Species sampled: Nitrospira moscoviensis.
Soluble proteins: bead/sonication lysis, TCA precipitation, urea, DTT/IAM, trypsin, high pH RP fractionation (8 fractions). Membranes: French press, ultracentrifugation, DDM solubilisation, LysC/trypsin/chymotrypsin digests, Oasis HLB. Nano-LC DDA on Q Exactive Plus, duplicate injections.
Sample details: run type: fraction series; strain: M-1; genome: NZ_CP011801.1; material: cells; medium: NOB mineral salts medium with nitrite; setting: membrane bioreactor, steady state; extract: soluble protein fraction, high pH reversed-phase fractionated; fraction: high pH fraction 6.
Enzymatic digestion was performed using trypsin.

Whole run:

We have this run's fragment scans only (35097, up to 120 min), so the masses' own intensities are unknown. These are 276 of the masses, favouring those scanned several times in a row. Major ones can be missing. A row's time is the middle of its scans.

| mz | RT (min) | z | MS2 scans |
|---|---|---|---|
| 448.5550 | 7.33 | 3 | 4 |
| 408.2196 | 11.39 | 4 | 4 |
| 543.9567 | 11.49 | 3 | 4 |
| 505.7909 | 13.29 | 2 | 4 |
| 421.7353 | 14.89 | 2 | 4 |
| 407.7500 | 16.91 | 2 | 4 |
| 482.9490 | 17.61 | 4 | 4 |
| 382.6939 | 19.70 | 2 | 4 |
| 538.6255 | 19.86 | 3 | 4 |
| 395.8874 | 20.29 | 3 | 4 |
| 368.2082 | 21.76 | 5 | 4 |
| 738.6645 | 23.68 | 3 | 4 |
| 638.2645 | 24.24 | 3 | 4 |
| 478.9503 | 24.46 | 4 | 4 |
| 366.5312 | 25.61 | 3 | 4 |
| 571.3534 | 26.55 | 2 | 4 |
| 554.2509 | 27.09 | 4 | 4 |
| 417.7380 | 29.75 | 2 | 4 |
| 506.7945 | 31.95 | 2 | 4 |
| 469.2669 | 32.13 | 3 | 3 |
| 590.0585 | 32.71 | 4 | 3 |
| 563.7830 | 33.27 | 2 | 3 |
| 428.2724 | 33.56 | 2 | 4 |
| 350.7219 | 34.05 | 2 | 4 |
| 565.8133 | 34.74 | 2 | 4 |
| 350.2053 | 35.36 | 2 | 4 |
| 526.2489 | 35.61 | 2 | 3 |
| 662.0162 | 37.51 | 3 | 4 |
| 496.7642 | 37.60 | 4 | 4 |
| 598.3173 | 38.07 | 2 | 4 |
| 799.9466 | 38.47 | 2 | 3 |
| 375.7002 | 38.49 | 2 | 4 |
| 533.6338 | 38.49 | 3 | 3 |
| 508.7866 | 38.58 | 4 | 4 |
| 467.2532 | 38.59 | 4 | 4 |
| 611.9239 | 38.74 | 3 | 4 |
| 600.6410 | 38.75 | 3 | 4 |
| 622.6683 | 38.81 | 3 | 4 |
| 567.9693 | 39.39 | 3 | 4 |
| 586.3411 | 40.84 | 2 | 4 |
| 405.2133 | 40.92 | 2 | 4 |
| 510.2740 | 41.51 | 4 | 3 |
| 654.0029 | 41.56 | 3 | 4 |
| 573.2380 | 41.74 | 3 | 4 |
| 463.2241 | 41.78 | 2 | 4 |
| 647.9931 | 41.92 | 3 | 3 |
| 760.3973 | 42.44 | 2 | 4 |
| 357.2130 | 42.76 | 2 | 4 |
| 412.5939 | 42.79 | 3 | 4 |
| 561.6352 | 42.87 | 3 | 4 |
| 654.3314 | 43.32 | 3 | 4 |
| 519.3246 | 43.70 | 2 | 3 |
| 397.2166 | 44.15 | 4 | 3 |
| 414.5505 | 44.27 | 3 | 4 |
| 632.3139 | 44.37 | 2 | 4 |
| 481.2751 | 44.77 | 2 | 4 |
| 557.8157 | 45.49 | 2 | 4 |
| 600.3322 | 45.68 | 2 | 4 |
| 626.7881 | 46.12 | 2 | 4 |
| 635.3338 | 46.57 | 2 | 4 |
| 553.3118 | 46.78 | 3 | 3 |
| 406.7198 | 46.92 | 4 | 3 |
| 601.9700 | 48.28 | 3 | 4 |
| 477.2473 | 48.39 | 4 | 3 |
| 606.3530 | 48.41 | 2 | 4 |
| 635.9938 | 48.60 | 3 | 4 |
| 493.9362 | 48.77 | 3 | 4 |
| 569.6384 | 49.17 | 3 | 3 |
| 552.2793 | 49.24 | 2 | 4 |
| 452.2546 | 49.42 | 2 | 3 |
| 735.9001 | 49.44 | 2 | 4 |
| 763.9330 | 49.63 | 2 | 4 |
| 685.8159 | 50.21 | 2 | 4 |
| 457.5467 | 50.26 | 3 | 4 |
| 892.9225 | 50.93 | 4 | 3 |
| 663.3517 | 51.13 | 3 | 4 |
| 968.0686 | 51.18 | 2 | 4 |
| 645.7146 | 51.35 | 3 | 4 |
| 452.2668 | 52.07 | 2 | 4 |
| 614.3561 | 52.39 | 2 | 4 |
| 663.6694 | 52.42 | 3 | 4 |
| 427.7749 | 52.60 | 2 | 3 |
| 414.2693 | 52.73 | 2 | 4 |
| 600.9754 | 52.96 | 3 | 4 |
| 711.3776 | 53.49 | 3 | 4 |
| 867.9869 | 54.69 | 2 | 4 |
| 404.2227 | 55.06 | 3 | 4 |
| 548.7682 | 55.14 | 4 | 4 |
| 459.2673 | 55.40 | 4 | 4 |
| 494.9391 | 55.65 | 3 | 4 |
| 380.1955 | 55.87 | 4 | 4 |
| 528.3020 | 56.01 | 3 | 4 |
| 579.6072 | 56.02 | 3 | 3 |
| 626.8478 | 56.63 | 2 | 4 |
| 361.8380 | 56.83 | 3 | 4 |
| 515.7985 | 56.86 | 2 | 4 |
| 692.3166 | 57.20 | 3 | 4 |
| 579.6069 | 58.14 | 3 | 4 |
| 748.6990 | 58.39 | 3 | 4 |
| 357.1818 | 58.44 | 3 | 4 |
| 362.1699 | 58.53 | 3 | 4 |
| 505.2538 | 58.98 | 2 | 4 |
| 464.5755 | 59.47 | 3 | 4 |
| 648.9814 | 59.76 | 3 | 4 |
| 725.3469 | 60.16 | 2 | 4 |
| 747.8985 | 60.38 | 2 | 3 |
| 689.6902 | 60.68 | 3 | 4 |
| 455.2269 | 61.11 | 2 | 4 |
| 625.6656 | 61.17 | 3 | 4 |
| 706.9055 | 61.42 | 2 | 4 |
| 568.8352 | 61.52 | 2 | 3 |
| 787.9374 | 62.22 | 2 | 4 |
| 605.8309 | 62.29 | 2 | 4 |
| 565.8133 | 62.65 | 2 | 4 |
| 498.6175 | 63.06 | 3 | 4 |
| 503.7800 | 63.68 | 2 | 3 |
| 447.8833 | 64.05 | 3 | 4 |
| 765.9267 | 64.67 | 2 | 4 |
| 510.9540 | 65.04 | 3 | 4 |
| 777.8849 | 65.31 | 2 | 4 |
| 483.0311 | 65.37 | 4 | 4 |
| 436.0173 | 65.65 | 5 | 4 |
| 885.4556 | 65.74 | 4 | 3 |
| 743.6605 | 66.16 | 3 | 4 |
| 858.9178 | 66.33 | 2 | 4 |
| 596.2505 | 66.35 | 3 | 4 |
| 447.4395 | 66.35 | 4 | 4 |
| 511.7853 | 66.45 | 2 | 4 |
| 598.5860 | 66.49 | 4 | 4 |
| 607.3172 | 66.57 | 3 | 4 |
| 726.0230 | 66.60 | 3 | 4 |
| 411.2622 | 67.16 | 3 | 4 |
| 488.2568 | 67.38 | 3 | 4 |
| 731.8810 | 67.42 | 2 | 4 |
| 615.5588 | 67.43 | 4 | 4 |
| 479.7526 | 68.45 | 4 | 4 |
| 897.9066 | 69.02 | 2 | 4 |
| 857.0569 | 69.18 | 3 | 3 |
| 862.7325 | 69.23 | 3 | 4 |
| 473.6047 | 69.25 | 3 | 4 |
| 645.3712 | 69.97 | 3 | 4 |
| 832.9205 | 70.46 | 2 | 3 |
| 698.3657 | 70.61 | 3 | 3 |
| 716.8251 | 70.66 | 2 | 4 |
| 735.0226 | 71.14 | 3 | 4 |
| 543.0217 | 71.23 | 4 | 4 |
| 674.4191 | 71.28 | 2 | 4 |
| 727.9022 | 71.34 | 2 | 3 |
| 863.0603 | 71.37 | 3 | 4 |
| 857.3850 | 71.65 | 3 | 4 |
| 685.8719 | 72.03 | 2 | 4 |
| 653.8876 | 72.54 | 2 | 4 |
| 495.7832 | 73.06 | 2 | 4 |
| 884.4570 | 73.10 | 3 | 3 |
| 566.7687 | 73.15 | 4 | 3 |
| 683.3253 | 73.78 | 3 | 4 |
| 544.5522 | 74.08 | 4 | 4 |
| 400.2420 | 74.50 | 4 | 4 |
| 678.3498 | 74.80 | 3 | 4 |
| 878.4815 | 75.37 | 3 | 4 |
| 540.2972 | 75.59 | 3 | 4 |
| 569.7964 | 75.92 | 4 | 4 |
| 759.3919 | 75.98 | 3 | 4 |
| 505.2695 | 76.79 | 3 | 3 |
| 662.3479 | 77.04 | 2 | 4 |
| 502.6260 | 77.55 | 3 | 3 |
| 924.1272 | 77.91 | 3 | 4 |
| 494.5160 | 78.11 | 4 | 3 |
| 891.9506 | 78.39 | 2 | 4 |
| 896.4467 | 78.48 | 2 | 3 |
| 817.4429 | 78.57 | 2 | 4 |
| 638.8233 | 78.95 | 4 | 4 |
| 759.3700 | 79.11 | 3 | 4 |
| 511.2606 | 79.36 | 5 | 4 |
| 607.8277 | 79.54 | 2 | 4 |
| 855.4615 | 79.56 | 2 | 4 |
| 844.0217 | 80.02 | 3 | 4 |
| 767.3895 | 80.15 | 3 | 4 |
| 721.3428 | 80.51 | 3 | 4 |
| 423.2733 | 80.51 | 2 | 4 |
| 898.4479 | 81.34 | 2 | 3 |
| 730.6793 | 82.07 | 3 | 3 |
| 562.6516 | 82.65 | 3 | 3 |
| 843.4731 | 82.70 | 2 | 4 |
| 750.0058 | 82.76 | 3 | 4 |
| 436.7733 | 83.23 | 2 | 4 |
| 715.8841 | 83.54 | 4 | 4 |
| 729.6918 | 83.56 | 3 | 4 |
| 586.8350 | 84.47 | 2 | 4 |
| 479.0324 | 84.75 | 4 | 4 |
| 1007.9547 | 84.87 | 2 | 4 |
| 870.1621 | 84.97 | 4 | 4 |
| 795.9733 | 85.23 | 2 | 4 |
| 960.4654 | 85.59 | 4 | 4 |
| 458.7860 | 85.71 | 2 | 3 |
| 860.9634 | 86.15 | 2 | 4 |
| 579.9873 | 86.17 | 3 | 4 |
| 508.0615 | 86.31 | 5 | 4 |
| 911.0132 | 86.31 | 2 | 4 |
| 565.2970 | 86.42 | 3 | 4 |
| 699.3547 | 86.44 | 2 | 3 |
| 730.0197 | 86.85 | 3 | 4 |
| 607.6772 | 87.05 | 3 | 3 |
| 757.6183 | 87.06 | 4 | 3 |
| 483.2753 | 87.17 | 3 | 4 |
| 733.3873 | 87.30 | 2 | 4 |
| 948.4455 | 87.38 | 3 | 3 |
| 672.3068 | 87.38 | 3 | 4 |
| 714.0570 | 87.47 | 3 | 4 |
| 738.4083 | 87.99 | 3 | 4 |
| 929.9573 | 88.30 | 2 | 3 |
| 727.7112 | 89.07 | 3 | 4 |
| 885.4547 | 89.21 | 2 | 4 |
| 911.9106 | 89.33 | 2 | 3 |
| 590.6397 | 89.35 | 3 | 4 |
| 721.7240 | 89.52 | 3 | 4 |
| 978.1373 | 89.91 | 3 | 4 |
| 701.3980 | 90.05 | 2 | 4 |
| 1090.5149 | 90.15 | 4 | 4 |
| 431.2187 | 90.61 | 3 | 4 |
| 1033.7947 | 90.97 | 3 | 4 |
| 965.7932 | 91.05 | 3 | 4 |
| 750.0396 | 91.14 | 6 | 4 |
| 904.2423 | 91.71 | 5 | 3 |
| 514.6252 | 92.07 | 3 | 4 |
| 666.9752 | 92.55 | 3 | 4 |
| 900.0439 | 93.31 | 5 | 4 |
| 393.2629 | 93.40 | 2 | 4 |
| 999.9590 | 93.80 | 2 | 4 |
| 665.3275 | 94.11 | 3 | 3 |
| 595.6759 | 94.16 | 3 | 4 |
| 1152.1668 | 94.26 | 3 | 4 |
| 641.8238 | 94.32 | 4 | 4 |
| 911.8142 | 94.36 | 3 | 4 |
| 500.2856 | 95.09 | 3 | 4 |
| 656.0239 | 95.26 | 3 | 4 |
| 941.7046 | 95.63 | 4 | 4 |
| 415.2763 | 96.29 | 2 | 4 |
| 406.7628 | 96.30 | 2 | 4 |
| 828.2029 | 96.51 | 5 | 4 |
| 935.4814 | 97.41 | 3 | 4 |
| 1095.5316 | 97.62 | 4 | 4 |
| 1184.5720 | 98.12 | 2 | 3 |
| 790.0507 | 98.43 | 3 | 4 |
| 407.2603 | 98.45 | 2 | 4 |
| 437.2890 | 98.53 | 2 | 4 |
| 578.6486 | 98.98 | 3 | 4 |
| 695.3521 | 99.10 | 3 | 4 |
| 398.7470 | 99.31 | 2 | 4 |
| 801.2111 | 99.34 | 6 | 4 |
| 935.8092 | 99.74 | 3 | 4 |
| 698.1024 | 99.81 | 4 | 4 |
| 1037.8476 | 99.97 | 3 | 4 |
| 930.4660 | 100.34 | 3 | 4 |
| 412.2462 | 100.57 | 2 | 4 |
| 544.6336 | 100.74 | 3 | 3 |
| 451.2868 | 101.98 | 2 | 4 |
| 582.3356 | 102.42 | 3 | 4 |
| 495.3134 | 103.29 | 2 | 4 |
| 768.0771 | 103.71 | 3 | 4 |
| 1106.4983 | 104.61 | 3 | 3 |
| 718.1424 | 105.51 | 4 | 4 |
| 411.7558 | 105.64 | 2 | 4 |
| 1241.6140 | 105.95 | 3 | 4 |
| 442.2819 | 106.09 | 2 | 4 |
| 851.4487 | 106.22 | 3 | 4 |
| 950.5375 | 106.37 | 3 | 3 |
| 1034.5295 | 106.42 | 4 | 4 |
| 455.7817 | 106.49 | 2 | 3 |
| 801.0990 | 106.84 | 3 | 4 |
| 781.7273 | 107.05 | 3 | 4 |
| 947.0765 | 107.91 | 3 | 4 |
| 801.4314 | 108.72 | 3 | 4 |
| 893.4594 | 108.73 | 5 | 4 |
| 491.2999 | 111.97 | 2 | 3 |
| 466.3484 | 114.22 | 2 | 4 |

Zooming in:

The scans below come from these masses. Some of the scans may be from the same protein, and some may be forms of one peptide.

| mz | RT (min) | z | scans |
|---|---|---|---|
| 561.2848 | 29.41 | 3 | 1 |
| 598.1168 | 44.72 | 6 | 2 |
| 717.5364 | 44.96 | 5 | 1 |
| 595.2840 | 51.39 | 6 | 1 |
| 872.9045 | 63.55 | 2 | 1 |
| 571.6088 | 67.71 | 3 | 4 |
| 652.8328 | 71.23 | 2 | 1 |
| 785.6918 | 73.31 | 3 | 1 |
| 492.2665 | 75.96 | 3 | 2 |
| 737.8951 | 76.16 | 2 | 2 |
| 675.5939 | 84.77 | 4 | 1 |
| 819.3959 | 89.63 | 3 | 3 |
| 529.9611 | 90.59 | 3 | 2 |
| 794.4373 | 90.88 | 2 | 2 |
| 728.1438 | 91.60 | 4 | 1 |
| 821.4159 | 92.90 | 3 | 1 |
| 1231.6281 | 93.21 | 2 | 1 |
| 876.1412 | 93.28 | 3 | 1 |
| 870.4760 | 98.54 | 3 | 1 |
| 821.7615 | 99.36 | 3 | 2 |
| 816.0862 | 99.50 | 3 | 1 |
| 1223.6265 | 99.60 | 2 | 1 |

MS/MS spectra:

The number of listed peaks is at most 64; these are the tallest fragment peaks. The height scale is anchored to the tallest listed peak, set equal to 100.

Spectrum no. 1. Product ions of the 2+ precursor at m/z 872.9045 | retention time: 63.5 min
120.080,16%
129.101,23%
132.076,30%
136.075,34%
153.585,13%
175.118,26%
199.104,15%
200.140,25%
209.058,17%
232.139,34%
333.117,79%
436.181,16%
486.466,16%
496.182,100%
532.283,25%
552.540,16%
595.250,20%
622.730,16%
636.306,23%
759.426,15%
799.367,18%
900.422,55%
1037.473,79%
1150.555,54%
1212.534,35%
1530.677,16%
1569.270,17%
Match: NW(diox)YVIHTYAGFEGR - 90%
Explained peaks: y1+ at 175.12, y2+ at 232.14, y6+ at 636.31, y7+ at 799.37, y8+ at 900.42, y9+ at 1037.47, y10+ at 1150.56, b2+ at 333.12, b3+ at 496.18, b4+ at 595.25, imm F at 120.08, imm Y at 136.08

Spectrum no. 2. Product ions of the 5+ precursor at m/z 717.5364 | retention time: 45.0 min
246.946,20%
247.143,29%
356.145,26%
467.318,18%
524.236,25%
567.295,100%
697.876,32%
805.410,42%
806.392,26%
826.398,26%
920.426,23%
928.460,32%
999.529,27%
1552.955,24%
Match: FVQALQHEHLTC(cam)AKPGC(cam)GGPM(ox)DVIDHTPHSAR as its M+1 isotope - 35%; FVQ(deam)ALQHEHLTC(cam)AKPGC(cam)GGPM(ox)DVIDHTPHSAR - 10%; FVQALQ(deam)HEHLTC(cam)AKPGC(cam)GGPM(ox)DVIDHTPHSAR - 10%
The extra dalton could be deamidation or an isotope peak.
Explained peaks (top candidate): y5+ at 567.30, y7+ at 805.41, y8+ at 920.43, b2+ at 247.14

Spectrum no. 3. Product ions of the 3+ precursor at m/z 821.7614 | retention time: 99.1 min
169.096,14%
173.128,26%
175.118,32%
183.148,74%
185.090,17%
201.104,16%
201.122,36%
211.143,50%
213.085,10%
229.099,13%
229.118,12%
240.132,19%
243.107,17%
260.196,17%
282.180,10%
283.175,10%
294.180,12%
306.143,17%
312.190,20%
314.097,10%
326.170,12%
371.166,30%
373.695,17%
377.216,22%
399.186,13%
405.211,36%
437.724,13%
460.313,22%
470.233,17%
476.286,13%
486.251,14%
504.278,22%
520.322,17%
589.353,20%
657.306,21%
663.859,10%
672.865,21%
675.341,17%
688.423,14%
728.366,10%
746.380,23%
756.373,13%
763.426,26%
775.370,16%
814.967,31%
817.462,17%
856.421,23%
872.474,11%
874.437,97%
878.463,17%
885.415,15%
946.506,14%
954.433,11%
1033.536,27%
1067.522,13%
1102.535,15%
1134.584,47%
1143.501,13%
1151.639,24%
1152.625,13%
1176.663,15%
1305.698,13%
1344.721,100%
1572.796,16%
Match: VTGFVGGGAQPM(ox)PLTSEEVESLLK as its M+1 isotope - 90%
Explained peaks: y2+ at 260.20, y4+ at 460.31, y5+ at 589.35, y6+ at 688.42, y7+ at 817.46, y8+ at 946.51, y9+ at 1033.54, y10+ at 1134.58, y12+ at 1344.72, y12++ at 672.87, b2+ at 201.12, b4+ at 405.21, b5+ at 504.28, b8+ at 675.34, b9+ at 746.38, b10+ at 874.44, y12-H2O++ at 663.86, b3-H2O+ at 240.13, b9-H2O+ at 728.37, b10-H2O+ at 856.42, a2+ at 173.13, a4+ at 377.22, a5+ at 476.29, internal-PL-CO at 183.15, internal-PL at 211.14, internal-EV at 229.12, internal-GGGA at 243.11, internal-PLT-H2O at 294.18, internal-TGF at 306.14, internal-PLT at 312.19, internal-PLTSEE at 657.31

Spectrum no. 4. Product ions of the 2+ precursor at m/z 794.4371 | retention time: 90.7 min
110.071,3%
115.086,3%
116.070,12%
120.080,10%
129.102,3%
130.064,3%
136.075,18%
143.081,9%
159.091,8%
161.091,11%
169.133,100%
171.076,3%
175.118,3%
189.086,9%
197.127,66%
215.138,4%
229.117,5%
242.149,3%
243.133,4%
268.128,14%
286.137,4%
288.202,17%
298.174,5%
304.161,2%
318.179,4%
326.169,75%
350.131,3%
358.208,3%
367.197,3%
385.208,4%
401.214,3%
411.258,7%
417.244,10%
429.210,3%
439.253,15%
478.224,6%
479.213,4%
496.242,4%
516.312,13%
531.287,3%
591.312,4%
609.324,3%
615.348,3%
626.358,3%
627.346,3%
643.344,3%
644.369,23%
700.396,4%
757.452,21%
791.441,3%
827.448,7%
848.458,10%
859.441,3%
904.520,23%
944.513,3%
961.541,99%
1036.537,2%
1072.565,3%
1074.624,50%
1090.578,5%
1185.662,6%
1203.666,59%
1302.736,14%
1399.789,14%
Match: STPVELGFLQVERI - 99%
Explained peaks: y2+ at 288.20, y3+ at 417.24, y4+ at 516.31, y5+ at 644.37, y6+ at 757.45, y7+ at 904.52, y8+ at 961.54, y9+ at 1074.62, y10+ at 1203.67, y11+ at 1302.74, y12+ at 1399.79, y12++ at 700.40, b2+ at 189.09, b3+ at 286.14, b4+ at 385.21, b10+ at 1072.57, y5-H2O+ at 626.36, y10-H2O+ at 1185.66, b2-H2O+ at 171.08, b3-H2O+ at 268.13, b4-H2O+ at 367.20, b5-H2O+ at 496.24, b6-H2O+ at 609.32, a2+ at 161.09, internal-PV-CO at 169.13, internal-PV at 197.13, internal-EL-CO at 215.14, internal-VE at 229.12, internal-LQ at 242.15, internal-EL at 243.13, internal-TPV at 298.17, internal-LGF at 318.18, internal-PVE at 326.17, internal-PVEL at 439.25, internal-PVELGF at 643.34, imm F at 120.08

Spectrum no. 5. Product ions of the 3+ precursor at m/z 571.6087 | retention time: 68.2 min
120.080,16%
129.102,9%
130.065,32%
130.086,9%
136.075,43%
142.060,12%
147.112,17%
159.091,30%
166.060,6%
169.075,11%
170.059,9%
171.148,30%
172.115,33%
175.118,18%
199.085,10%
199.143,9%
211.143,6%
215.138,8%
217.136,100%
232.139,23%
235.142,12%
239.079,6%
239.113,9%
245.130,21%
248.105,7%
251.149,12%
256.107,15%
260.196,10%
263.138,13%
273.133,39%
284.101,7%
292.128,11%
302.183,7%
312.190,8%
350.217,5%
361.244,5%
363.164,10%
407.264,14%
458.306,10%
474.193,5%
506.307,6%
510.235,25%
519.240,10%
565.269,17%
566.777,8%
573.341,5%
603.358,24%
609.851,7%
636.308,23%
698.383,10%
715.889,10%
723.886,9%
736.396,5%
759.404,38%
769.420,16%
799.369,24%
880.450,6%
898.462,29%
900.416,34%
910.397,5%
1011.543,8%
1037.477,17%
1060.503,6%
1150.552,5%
Compared with scan 1, this peptide measures about 31.99 Da lighter. The peaks in common include that scan's y1+, y2+, y6+, y7+, y8+, y9+ and y10+.
Match: NWYVIHTYAGFEGR - 99%
Explained peaks: y1+ at 175.12, y2+ at 232.14, y5+ at 565.27, y6+ at 636.31, y7+ at 799.37, y8+ at 900.42, y9+ at 1037.48, y9++ at 519.24, y10+ at 1150.55, y9-H2O++ at 510.24, y10-H2O++ at 566.78, b2-NH3+ at 284.10, a2+ at 273.13, internal-YAG at 292.13, internal-VIH at 350.22, imm F at 120.08, imm Y at 136.08, imm W at 159.09

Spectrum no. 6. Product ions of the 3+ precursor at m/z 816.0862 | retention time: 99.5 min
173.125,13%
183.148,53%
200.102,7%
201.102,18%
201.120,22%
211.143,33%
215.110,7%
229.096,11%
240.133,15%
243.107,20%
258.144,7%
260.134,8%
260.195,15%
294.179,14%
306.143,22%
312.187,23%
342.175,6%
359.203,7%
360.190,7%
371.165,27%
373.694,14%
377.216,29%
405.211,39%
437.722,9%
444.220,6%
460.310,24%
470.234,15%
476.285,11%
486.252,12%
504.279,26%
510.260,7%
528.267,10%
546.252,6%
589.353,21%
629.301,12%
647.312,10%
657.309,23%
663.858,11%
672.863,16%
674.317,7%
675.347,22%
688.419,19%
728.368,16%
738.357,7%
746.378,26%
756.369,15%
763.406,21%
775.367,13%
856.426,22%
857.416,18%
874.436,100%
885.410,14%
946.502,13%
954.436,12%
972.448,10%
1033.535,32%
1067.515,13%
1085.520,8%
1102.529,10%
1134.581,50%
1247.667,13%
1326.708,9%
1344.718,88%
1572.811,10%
Match: VTGFVGGGAQPMPLTSEEVESLLK - 99%
Explained peaks: y2+ at 260.20, y4+ at 460.31, y5+ at 589.35, y6+ at 688.42, y8+ at 946.50, y9+ at 1033.54, y10+ at 1134.58, y11+ at 1247.67, y12+ at 1344.72, y12++ at 672.86, y14+ at 1572.81, b2+ at 201.12, b3+ at 258.14, b4+ at 405.21, b5+ at 504.28, b8+ at 675.35, b9+ at 746.38, b10+ at 874.44, b12+ at 1102.53, y12-H2O+ at 1326.71, y12-H2O++ at 663.86, b3-H2O+ at 240.13, b9-H2O+ at 728.37, b10-H2O+ at 856.43, b10-NH3+ at 857.42, a2+ at 173.13, a4+ at 377.22, a5+ at 476.29, internal-PL-CO at 183.15, internal-AQ at 200.10, internal-PL at 211.14, internal-GGGA at 243.11, internal-TGF at 306.14, internal-PLTSE at 528.27, internal-PLTSEE at 657.31

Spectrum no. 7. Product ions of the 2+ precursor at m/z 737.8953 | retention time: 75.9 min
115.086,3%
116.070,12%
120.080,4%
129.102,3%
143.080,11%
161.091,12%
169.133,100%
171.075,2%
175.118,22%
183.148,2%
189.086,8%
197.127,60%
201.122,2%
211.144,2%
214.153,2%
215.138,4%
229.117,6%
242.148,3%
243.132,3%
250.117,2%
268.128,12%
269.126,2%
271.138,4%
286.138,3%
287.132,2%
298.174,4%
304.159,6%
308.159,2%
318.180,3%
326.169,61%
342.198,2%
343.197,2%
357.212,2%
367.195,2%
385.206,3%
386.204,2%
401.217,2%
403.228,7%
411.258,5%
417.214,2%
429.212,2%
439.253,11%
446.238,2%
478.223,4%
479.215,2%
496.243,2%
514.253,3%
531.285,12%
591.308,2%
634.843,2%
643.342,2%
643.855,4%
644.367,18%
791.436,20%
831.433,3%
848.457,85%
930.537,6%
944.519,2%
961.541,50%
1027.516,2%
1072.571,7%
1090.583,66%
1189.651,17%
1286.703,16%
Against scan 4, this peptide measures about 113.08 Da lighter. The peaks in common include that scan's b2+, b3+, b4+ and b10+. Shifted by that mass: scan 4's y2+ to 175.12 (y1+ here), y3+ to 304.16 (y2+ here), y4+ to 403.23 (y3+ here), y5+ to 531.29 (y4+ here), y6+ to 644.37 (y5+ here).
Match: STPVELGFLQVER - 99%
Explained peaks: y1+ at 175.12, y2+ at 304.16, y3+ at 403.23, y4+ at 531.29, y5+ at 644.37, y6+ at 791.44, y7+ at 848.46, y8+ at 961.54, y9+ at 1090.58, y10+ at 1189.65, y11+ at 1286.70, y11++ at 643.86, b2+ at 189.09, b3+ at 286.14, b4+ at 385.21, b5+ at 514.25, b10+ at 1072.57, y2-NH3+ at 287.13, y3-NH3+ at 386.20, b2-H2O+ at 171.08, b3-H2O+ at 268.13, b4-H2O+ at 367.20, a2+ at 161.09, a4+ at 357.21, internal-PV-CO at 169.13, internal-PV at 197.13, internal-VE-CO at 201.12, internal-LQ-CO at 214.15, internal-EL-CO at 215.14, internal-VE at 229.12, internal-LQ at 242.15, internal-EL at 243.13, internal-TPV at 298.17, internal-PVE-H2O at 308.16, internal-LGF at 318.18, internal-PVE at 326.17, internal-VEL at 342.20, internal-PVEL at 439.25, internal-GFLQ at 446.24, internal-PVELGF at 643.34, imm F at 120.08

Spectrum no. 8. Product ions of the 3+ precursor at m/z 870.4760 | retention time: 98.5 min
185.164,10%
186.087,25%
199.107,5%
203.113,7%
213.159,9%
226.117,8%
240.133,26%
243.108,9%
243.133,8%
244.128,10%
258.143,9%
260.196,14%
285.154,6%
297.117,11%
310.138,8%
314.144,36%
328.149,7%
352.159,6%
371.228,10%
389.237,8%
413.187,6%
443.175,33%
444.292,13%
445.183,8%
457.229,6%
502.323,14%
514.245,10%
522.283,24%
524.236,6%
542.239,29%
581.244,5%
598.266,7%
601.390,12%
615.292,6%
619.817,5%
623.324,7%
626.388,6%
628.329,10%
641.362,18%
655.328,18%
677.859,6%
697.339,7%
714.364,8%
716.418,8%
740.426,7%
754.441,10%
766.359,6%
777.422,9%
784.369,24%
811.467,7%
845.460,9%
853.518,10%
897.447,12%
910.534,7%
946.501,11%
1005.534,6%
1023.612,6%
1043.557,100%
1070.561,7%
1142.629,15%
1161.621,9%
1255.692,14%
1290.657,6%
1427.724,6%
Match: ANQMGLVDKLGQVLVPTEDVIEIK - 99%
Explained peaks: y2+ at 260.20, y3+ at 389.24, y4+ at 502.32, y5+ at 601.39, y6+ at 716.42, y7+ at 845.46, y8+ at 946.50, y9+ at 1043.56, y9++ at 522.28, y10+ at 1142.63, y11+ at 1255.69, b2+ at 186.09, b3+ at 314.14, b4+ at 445.18, b6+ at 615.29, b7+ at 714.36, b10+ at 1070.56, b12++ at 628.33, b13++ at 677.86, y3-H2O+ at 371.23, b3-NH3+ at 297.12, b6-NH3+ at 598.27, b7-NH3+ at 697.34, b12-NH3++ at 619.82, internal-LV-CO at 185.16, internal-PT at 199.11, internal-LV at 213.16, internal-NQ at 243.11, internal-IE at 243.13, internal-DK at 244.13, internal-GQV at 285.15, internal-PTE-H2O at 310.14, internal-PTE at 328.15, internal-PTED at 443.18, internal-EDVI at 457.23, internal-PTEDVI at 655.33
Probably co-isolated: GTVIFADGSTYAHEGVLDFADVGLR [z=3] - b3+ at 258.14, y4+ at 444.29, y7+ at 777.42, y9+ at 1005.53, y11+ at 1161.62, y12+ at 1290.66, y13+ at 1427.72

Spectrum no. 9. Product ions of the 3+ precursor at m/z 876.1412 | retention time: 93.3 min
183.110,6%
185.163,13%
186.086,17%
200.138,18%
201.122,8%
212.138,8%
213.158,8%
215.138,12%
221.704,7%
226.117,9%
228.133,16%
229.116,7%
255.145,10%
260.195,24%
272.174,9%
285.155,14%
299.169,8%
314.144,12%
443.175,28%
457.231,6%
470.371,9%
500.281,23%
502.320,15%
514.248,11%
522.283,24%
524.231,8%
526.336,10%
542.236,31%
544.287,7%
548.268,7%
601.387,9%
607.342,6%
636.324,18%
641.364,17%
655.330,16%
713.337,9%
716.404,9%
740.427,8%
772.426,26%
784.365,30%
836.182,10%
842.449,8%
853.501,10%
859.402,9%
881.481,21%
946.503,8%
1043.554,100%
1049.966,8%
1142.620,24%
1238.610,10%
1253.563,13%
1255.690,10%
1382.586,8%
Match: ANQM(ox)GLVDKLGQVLVPTEDVIEIK as its M+1 isotope - 90%
Explained peaks: y2+ at 260.20, y4+ at 502.32, y5+ at 601.39, y8+ at 946.50, y9+ at 1043.55, y9++ at 522.28, y10+ at 1142.62, b2+ at 186.09, b3+ at 314.14, b12++ at 636.32, internal-GQV at 285.16, internal-LGQ at 299.17, internal-PTED at 443.18, internal-PTEDVI at 655.33

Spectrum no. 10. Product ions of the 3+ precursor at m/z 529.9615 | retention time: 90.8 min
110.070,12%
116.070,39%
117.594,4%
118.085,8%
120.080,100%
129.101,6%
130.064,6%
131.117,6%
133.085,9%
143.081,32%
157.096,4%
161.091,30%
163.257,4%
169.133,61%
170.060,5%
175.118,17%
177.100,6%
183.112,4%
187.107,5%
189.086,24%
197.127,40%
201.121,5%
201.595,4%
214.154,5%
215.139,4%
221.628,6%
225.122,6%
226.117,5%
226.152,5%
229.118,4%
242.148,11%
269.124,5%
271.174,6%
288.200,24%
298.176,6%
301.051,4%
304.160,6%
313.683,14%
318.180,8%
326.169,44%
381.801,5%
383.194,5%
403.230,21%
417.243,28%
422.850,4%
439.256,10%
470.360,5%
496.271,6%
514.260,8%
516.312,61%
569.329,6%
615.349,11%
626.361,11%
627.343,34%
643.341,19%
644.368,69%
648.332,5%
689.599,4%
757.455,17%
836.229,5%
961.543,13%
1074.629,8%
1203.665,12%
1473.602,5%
The same neutral mass as scan 4, at another charge and at about the same time. The peaks in common include that scan's y2+, y3+, y4+, y5+, y6+, y8+, y9+ and y10+.
Match: STPVELGFLQVERI - 99%
Explained peaks: y2+ at 288.20, y3+ at 417.24, y4+ at 516.31, y5+ at 644.37, y6+ at 757.46, y8+ at 961.54, y9+ at 1074.63, y10+ at 1203.67, b2+ at 189.09, y2-NH3+ at 271.17, y5-H2O+ at 626.36, y5-H2O++ at 313.68, a2+ at 161.09, internal-PV-CO at 169.13, internal-PV at 197.13, internal-VE-CO at 201.12, internal-LQ-CO at 214.15, internal-VE at 229.12, internal-LQ at 242.15, internal-TPV at 298.18, internal-LGF at 318.18, internal-PVE at 326.17, internal-PVEL at 439.26, internal-PVELG at 496.27, internal-PVELGF at 643.34, imm F at 120.08

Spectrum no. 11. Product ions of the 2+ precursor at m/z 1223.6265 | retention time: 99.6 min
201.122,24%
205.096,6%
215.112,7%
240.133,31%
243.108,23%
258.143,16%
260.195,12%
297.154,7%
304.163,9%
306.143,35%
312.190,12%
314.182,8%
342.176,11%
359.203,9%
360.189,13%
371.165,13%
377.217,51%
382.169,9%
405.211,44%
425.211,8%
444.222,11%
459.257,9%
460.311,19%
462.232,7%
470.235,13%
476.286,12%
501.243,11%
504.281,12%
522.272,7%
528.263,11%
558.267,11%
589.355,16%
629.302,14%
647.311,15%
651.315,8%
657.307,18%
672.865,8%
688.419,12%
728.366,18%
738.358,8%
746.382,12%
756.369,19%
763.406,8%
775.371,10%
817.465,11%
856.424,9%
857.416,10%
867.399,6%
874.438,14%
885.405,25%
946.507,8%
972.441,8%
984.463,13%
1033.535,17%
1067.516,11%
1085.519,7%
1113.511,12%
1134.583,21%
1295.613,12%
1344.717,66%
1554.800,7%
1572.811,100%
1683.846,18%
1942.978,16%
Same neutral mass as scan 6, at another charge and at about the same time. Recurring here: that scan's y5+, y6+, y8+, y9+, y10+, y12+, y12++ and y14+.
Match: VTGFVGGGAQPMPLTSEEVESLLK - 99%
Explained peaks: y2+ at 260.20, y4+ at 460.31, y5+ at 589.36, y6+ at 688.42, y7+ at 817.47, y8+ at 946.51, y9+ at 1033.54, y10+ at 1134.58, y12+ at 1344.72, y12++ at 672.87, y14+ at 1572.81, y19+ at 1942.98, b2+ at 201.12, b3+ at 258.14, b4+ at 405.21, b5+ at 504.28, b9+ at 746.38, b10+ at 874.44, y14-H2O+ at 1554.80, y15-NH3+ at 1683.85, b3-H2O+ at 240.13, b9-H2O+ at 728.37, b10-H2O+ at 856.42, b10-NH3+ at 857.42, a4+ at 377.22, a5+ at 476.29, internal-GF at 205.10, internal-GGGA at 243.11, internal-AQP at 297.15, internal-GFV at 304.16, internal-TGF at 306.14, internal-PLT at 312.19, internal-PLTSE at 528.26, internal-PLTSEE at 657.31

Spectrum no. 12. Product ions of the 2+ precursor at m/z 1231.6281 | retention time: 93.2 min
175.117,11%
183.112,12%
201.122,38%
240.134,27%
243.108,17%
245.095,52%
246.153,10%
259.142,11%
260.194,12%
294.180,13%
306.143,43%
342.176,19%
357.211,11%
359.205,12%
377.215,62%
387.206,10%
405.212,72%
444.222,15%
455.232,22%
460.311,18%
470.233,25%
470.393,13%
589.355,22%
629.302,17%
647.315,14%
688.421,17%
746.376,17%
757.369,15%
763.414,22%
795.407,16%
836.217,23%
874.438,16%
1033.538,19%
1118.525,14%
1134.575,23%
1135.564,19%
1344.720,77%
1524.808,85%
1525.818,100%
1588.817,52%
Compared with scan 11, the neutral mass is about 16.00 Da heavier. Shared peaks include that scan's b10+, y2+, y4+, y5+, y6+, y9+, y10+ and y12+. Shifted by that mass: that scan's y14+ to 1588.82.
Match: VTGFVGGGAQPM(ox)PLTSEEVESLLK - 90%
Explained peaks: y2+ at 260.19, y4+ at 460.31, y5+ at 589.36, y6+ at 688.42, y9+ at 1033.54, y10+ at 1134.58, y12+ at 1344.72, y14+ at 1588.82, b2+ at 201.12, b4+ at 405.21, b9+ at 746.38, b10+ at 874.44, b12+ at 1118.53, y14-CH4SO+ at 1524.81, b2-H2O+ at 183.11, b3-H2O+ at 240.13, a4+ at 377.22, internal-GGGA at 243.11, internal-PM(ox) at 245.10, internal-TGF at 306.14, internal-PM(ox)PL at 455.23, y14-CH4SO+ M+1 at 1525.82

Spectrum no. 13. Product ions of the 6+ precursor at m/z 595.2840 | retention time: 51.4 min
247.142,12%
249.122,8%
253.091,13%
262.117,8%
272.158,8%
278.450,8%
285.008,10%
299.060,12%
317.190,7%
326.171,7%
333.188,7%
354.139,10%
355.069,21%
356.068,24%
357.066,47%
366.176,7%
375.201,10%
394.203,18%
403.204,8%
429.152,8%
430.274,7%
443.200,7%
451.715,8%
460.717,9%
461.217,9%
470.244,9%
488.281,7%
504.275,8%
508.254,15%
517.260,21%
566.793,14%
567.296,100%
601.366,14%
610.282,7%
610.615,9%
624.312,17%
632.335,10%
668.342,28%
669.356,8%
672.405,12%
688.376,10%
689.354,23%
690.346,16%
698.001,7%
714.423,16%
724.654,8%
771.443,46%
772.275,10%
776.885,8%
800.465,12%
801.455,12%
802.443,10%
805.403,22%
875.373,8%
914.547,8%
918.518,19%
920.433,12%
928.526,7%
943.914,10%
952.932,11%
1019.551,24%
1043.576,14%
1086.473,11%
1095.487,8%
Match: FVQALQHEHLTC(cam)AKPGC(cam)GGPMDVIDHTPHSAR - 90%
Explained peaks: y3+ at 333.19, y4+ at 470.24, y5+ at 567.30, y6+ at 668.34, y7+ at 805.40, y7++ at 403.20, y8+ at 920.43, y8++ at 460.72, y9++ at 517.26, y10++ at 566.79, y11++ at 624.31, b2+ at 247.14, b3+ at 375.20, b19+++ at 698.00, y7-H2O++ at 394.20, y8-H2O++ at 451.72, y9-H2O++ at 508.25, y18-NH3++ at 943.91, internal-DHT at 354.14, internal-IDH at 366.18, internal-PGC(cam)GG at 429.15, internal-TC(cam)AK at 461.22

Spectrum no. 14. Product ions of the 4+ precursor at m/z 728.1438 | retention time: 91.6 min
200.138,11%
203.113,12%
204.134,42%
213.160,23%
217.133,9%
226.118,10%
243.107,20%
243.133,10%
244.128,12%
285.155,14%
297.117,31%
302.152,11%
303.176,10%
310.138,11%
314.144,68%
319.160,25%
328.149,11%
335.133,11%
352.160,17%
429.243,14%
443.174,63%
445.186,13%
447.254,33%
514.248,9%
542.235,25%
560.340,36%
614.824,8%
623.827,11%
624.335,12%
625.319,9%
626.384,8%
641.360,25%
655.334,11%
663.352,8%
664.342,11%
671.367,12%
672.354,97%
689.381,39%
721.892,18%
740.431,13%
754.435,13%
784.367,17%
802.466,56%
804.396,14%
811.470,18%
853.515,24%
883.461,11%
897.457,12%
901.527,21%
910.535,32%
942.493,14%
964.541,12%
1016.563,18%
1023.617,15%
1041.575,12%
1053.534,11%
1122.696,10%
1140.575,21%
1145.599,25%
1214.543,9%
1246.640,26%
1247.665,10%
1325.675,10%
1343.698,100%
Compared with scan 8, this peptide measures about 300.14 Da heavier. Recurring here: that scan's b3+ and b4+. Moved by the same mass: that scan's y2+ to 560.34 (y5+ here), y3+ to 689.38 (y6+ here), y4+ to 802.47 (y7+ here), y5+ to 901.53 (y8+ here), y6+ to 1016.56 (y9+ here).
Match: ANQMGLVDKLGQVLVPTEDVIEIKDGK - 99%
Explained peaks: y2+ at 204.13, y3+ at 319.16, y4+ at 447.25, y5+ at 560.34, y6+ at 689.38, y7+ at 802.47, y8+ at 901.53, y9+ at 1016.56, y10+ at 1145.60, y11+ at 1246.64, y11++ at 623.83, y12+ at 1343.70, y12++ at 672.35, y13++ at 721.89, b3+ at 314.14, b4+ at 445.19, y4-H2O+ at 429.24, y6-H2O+ at 671.37, y11-H2O++ at 614.82, y12-H2O+ at 1325.68, y12-H2O++ at 663.35, b3-NH3+ at 297.12, b10-NH3+ at 1053.53, internal-LV at 213.16, internal-NQ at 243.11, internal-IE at 243.13, internal-DK at 244.13, internal-GQV at 285.16, internal-MGL at 302.15, internal-PTE-H2O at 310.14, internal-PTE at 328.15, internal-PTED at 443.17

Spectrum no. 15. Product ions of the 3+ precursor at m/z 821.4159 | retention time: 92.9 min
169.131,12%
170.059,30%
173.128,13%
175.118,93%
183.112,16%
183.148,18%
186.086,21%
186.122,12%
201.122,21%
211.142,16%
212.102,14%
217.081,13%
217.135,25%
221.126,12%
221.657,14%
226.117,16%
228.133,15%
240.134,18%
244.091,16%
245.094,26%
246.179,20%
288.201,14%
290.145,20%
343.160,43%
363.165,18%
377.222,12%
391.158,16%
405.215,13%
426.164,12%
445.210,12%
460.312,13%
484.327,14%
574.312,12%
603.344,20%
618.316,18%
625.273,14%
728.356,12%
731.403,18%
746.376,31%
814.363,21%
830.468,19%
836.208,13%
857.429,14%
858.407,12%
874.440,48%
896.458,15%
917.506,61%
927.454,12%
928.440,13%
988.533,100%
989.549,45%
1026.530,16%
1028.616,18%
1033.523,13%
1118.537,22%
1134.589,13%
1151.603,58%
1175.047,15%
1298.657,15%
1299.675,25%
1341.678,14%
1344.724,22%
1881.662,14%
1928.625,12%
Same neutral mass as scan 12, in a different charge state and at about the same time. Shared peaks include scan 12's b4+, b9+, b10+, b12+, y4+, y9+, y10+ and y12+.
Match: VTGFVGGGAQPM(ox)PLTSEEVESLLK - 90%
Explained peaks: y4+ at 460.31, y9+ at 1033.52, y10+ at 1134.59, y12+ at 1344.72, b2+ at 201.12, b4+ at 405.22, b7+ at 618.32, b9+ at 746.38, b10+ at 874.44, b12+ at 1118.54, y4-H2O++ at 221.66, b2-H2O+ at 183.11, b3-H2O+ at 240.13, b10-NH3+ at 857.43, a2+ at 173.13, internal-GGA at 186.09
Probably co-isolated: VGADFYASVQSIIDR [z=2] - y1+ at 175.12, b3+ at 228.13, y2+ at 290.15, b4+ at 343.16, y5+ at 603.34, y6+ at 731.40, y7+ at 830.47, y8+ at 917.51, y9+ at 988.53, y10+ at 1151.60

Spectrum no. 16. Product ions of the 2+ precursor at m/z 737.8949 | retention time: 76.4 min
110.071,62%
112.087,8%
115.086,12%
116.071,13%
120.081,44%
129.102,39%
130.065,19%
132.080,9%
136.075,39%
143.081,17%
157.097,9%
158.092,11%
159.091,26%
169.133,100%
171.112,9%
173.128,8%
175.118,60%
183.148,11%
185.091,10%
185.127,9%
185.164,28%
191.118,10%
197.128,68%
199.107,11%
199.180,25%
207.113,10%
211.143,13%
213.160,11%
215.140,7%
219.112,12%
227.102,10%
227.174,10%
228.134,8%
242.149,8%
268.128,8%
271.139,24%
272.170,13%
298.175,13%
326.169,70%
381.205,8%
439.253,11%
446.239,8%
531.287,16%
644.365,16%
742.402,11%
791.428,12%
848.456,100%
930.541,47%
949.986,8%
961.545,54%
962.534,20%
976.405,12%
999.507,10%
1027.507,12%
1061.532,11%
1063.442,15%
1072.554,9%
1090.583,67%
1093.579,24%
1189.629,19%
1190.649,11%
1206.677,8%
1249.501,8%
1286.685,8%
The same precursor as scan 7 and at about the same time. The peaks in common include that scan's y4+, y5+, y6+, y7+, y8+, y9+, y10+ and y11+.
Match: STPVELGFLQVER - 99%
Explained peaks: y1+ at 175.12, y4+ at 531.29, y5+ at 644.37, y6+ at 791.43, y7+ at 848.46, y8+ at 961.55, y9+ at 1090.58, y10+ at 1189.63, y11+ at 1286.69, b10+ at 1072.55, y1-NH3+ at 158.09, b3-H2O+ at 268.13, internal-TPV at 298.18, internal-PVE at 326.17, internal-PVEL at 439.25, internal-GFLQ at 446.24, imm R-NH3 at 112.09, imm F at 120.08

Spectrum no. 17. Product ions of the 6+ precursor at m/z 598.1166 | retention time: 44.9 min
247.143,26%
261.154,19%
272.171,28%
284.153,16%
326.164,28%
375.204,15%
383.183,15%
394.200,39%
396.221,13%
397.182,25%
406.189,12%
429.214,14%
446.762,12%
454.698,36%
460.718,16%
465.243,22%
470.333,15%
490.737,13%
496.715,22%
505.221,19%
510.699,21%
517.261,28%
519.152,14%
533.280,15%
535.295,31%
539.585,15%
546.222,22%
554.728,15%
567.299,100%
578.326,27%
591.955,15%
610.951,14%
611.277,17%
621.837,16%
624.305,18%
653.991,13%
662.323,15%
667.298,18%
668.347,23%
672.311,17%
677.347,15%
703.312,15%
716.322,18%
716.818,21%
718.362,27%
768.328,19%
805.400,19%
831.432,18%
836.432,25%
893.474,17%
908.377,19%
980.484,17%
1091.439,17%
Match: FVQALQHEHLTC(cam)AKPGC(cam)GGPM(ox)DVIDHTPHSAR as its M+1 isotope - 75%; FVQALQHEHLTC(cam)AKP(ox)GC(cam)GGPMDVIDHTPHSAR as its M+1 isotope - 10%
The doubt is over which residue is modified.
Explained peaks (top candidate): y5+ at 567.30, y5++ at 284.15, y6+ at 668.35, y7+ at 805.40, y8++ at 460.72, y9++ at 517.26, y11++ at 624.31, b2+ at 247.14, b3+ at 375.20, y6-NH3++ at 326.16, y7-H2O++ at 394.20, b4-NH3+ at 429.21, internal-VIDH at 465.24

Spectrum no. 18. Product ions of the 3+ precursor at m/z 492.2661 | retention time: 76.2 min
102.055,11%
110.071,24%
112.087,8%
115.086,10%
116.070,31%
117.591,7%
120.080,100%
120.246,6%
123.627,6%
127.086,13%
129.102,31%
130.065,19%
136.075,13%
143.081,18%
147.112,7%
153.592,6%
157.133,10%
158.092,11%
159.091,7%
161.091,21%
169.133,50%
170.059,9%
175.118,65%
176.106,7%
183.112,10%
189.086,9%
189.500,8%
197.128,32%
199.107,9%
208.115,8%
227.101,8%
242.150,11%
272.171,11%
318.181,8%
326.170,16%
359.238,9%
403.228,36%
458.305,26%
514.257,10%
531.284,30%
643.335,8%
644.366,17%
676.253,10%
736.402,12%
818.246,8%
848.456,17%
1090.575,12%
The same neutral mass as scan 7, in a different charge state and at about the same time. Recurring here: scan 7's b2+, b5+, y1+, y3+, y4+, y5+, y7+ and y9+.
Match: STPVELGFLQVER - 99%
Explained peaks: y1+ at 175.12, y3+ at 403.23, y4+ at 531.28, y5+ at 644.37, y7+ at 848.46, y9+ at 1090.58, b2+ at 189.09, b5+ at 514.26, y1-NH3+ at 158.09, a2+ at 161.09, internal-PV-CO at 169.13, internal-PV at 197.13, internal-TP at 199.11, internal-LQ at 242.15, internal-LGF at 318.18, internal-PVE at 326.17, imm E at 102.06, imm R-NH3 at 112.09, imm F at 120.08

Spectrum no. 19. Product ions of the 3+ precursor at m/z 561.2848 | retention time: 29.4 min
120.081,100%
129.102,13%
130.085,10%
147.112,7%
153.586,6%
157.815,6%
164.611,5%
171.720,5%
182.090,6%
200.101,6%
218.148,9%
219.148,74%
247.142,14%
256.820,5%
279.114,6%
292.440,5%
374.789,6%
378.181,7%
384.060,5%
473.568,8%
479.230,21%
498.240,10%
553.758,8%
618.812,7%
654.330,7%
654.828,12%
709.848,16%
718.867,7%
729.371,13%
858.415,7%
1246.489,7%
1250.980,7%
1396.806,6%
Match: FVQALQHEHLTC(cam)AK - 99%
Explained peaks: y1+ at 147.11, y2+ at 218.15, y3+ at 378.18, y4+ at 479.23, y6+ at 729.37, y7+ at 858.42, y8++ at 498.24, y10++ at 618.81, y11++ at 654.33, b2+ at 247.14, y1-H2O+ at 129.10, y1-NH3+ at 130.09, y9-NH3++ at 553.76, y12-NH3++ at 709.85, a2+ at 219.15, internal-QA at 200.10, imm F at 120.08

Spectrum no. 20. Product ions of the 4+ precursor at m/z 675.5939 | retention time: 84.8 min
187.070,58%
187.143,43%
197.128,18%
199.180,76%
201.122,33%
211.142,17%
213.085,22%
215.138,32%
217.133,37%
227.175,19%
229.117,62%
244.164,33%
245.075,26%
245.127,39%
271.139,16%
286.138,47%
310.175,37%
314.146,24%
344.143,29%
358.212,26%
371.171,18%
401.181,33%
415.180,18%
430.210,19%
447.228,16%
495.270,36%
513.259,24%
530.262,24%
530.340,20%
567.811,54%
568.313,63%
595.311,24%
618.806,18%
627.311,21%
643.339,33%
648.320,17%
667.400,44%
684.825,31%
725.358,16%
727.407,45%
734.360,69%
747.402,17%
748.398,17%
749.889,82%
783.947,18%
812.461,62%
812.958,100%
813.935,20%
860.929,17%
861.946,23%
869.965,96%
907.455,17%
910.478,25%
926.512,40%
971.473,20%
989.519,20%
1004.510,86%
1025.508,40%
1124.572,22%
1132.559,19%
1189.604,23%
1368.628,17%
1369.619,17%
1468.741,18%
Match: IIDGPFLGFNGVVDEVDQDHNRLK as its M+2 isotope - 85%
Explained peaks: y4+ at 530.34, y5+ at 667.40, y7+ at 910.48, y8+ at 1025.51, y8++ at 513.26, y9+ at 1124.57, y10++ at 627.31, y11+ at 1368.63, y11++ at 684.83, y12++ at 734.36, y17++ at 971.47, b2+ at 227.18, b6+ at 643.34, y7-NH3++ at 447.23, y10-NH3++ at 618.81, y12-H2O++ at 725.36, y15-NH3++ at 860.93, a2+ at 199.18, internal-NGV at 271.14, internal-IDG at 286.14, internal-VDE at 344.14, internal-PFL at 358.21, y11+ M+1 at 1369.62

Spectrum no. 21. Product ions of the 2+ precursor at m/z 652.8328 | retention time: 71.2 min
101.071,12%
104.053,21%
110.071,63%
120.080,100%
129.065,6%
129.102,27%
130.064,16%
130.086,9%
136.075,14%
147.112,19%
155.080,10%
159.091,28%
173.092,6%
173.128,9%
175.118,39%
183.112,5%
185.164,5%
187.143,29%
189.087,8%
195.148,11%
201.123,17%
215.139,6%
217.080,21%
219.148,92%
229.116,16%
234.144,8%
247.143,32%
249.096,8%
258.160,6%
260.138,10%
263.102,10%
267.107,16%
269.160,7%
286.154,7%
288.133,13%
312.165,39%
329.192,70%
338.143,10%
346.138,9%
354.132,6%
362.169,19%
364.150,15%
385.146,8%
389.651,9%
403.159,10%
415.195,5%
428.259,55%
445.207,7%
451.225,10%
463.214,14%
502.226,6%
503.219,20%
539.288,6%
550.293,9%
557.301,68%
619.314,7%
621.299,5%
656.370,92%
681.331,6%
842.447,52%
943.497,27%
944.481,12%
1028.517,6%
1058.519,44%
Match: VFDTWVEVPGR - 99%
Explained peaks: y1+ at 175.12, y3+ at 329.19, y4+ at 428.26, y5+ at 557.30, y6+ at 656.37, y7+ at 842.45, y8+ at 943.50, y9+ at 1058.52, b2+ at 247.14, b3+ at 362.17, b4+ at 463.21, y3-NH3+ at 312.17, y5-H2O+ at 539.29, b4-H2O+ at 445.21, a2+ at 219.15, internal-PG at 155.08, internal-DT-CO at 189.09, internal-VE-CO at 201.12, internal-DT at 217.08, internal-VE at 229.12, internal-WV-CO at 258.16, internal-TW-CO at 260.14, internal-FD at 263.10, internal-WV at 286.15, internal-TW at 288.13, internal-FDT-H2O at 346.14, internal-FDT at 364.15, internal-DTW-H2O at 385.15, internal-DTW at 403.16, internal-WVE at 415.20, internal-DTWV at 502.23, imm F at 120.08, imm W at 159.09

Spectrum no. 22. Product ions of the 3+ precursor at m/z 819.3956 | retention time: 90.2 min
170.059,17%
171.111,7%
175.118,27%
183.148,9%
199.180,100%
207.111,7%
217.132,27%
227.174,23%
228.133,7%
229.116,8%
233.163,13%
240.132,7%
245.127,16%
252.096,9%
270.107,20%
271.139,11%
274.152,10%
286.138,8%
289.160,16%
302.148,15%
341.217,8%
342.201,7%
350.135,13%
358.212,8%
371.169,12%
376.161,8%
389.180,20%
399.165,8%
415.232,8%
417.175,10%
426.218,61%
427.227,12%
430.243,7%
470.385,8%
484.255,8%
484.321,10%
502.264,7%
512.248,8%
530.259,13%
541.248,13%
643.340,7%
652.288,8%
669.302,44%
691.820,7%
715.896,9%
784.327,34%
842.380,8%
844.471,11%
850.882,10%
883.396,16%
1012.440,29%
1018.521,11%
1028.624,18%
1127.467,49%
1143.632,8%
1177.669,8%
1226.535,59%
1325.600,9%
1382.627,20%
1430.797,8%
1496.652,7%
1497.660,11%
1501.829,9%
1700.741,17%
Match: IIDGPFLGFNGVVDEVDQDHNR - 99%
Explained peaks: y1+ at 175.12, y2+ at 289.16, y3+ at 426.22, y4+ at 541.25, y5+ at 669.30, y6+ at 784.33, y7+ at 883.40, y8+ at 1012.44, y9+ at 1127.47, y10+ at 1226.54, y11+ at 1325.60, y12+ at 1382.63, y12++ at 691.82, y13+ at 1496.65, y15+ at 1700.74, y15++ at 850.88, b2+ at 227.17, b3+ at 342.20, b6+ at 643.34, a2+ at 199.18, internal-LG at 171.11, internal-PF-CO at 217.13, internal-ID at 229.12, internal-PF at 245.13, internal-DGP at 270.11, internal-NGV at 271.14, internal-IDG at 286.14, internal-GPF at 302.15, internal-PFL at 358.21, internal-GFNG at 376.16, internal-GPFL at 415.23, internal-DGPF at 417.18, y13+ M+1 at 1497.66

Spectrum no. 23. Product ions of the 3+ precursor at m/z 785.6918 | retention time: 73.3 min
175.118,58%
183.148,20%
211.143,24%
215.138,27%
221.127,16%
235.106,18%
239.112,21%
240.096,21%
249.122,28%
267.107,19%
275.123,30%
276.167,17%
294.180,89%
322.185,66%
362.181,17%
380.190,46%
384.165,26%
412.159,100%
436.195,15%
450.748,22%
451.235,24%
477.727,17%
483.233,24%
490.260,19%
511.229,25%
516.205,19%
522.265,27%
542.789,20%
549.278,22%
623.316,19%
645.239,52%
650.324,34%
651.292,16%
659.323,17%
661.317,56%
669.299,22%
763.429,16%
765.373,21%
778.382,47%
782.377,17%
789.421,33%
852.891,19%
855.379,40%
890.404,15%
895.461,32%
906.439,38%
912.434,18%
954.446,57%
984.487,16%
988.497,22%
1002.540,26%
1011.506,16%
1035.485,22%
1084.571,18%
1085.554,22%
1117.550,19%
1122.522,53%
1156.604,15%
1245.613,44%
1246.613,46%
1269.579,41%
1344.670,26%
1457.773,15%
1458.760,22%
Match: FC(cam)HAEPLVMFSEQQQAEFR as its M+1 isotope - 99%
Explained peaks: y1+ at 175.12, y2+ at 322.19, y3+ at 451.24, y4+ at 522.27, y5+ at 650.32, y6+ at 778.38, y7+ at 906.44, y8+ at 1035.49, y9+ at 1122.52, y10+ at 1269.58, b4+ at 516.21, b5+ at 645.24, b7+ at 855.38, b8+ at 954.45, b8++ at 477.73, b11-H2O++ at 651.29

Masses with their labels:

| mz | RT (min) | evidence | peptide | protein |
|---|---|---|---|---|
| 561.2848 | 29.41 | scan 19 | FVQALQHEHLTC(cam)AK | Uncharacterized protein (A0A0K2GHZ4) |
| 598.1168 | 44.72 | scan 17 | FVQALQHEHLTC(cam)AKPGC(cam)GGPM(ox)DVIDHTPHSAR as its M+1 isotope (site uncertain) | Uncharacterized protein (A0A0K2GHZ4) |
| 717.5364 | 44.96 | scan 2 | FVQALQHEHLTC(cam)AKPGC(cam)GGPM(ox)DVIDHTPHSAR as its M+1 isotope (only a guess) | Uncharacterized protein (A0A0K2GHZ4), if the peptide is right |
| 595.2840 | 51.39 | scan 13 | FVQALQHEHLTC(cam)AKPGC(cam)GGPMDVIDHTPHSAR | Uncharacterized protein (A0A0K2GHZ4) |
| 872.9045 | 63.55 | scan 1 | NW(diox)YVIHTYAGFEGR | nusG |
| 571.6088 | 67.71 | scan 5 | NWYVIHTYAGFEGR | nusG |
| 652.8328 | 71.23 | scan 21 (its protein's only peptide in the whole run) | VFDTWVEVPGR | DUF2024 domain-containing protein (A0A0K2GBU1) (rests on one peptide) |
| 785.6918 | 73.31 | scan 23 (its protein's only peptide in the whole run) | FC(cam)HAEPLVMFSEQQQAEFR as its M+1 isotope | DUF2024 domain-containing protein (A0A0K2GBU1) (rests on one peptide) |
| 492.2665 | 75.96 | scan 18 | STPVELGFLQVER | nusG |
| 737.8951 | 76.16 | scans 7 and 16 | STPVELGFLQVER | nusG |
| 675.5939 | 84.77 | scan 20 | IIDGPFLGFNGVVDEVDQDHNRLK as its M+2 isotope | nusG |
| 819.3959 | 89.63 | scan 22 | IIDGPFLGFNGVVDEVDQDHNR | nusG |
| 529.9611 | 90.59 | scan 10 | STPVELGFLQVERI | nusG |
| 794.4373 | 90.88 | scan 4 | STPVELGFLQVERI | nusG |
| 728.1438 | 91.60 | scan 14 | ANQMGLVDKLGQVLVPTEDVIEIKDGK | nusG |
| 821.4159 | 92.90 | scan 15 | VTGFVGGGAQPM(ox)PLTSEEVESLLK | nusG |
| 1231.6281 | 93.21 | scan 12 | VTGFVGGGAQPM(ox)PLTSEEVESLLK | nusG |
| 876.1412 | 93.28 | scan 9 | ANQM(ox)GLVDKLGQVLVPTEDVIEIK as its M+1 isotope | nusG |
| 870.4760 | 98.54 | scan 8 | ANQMGLVDKLGQVLVPTEDVIEIK | nusG |
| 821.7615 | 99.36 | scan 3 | VTGFVGGGAQPM(ox)PLTSEEVESLLK as its M+1 isotope | nusG |
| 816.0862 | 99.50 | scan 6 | VTGFVGGGAQPMPLTSEEVESLLK | nusG |
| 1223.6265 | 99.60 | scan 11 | VTGFVGGGAQPMPLTSEEVESLLK | nusG |

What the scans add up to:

- Scans 1, 3, 4, 5, 6, 7, 8, 9, 10, 11, 12, 14, 15, 16, 18, 20 and 22: 8 peptides of Transcription termination/antitermination protein NusG (nusG, A0A0K2G9J3). These scans cover residues 4-17, 26-52, 87-110, 133-156 and 165-178 of its 178 residues.
- Scans 13, 17 and 19: 2 peptides of Uncharacterized protein (NITMOv2_4087, A0A0K2GHZ4). These scans cover residues 13-44 of its 134 residues. Scan 2 may belong here too.
- Scans 21 and 23: 2 peptides of DUF2024 domain-containing protein (NITMOv2_1991, A0A0K2GBU1). These scans cover residues 6-16 and 55-73 of its 84 residues.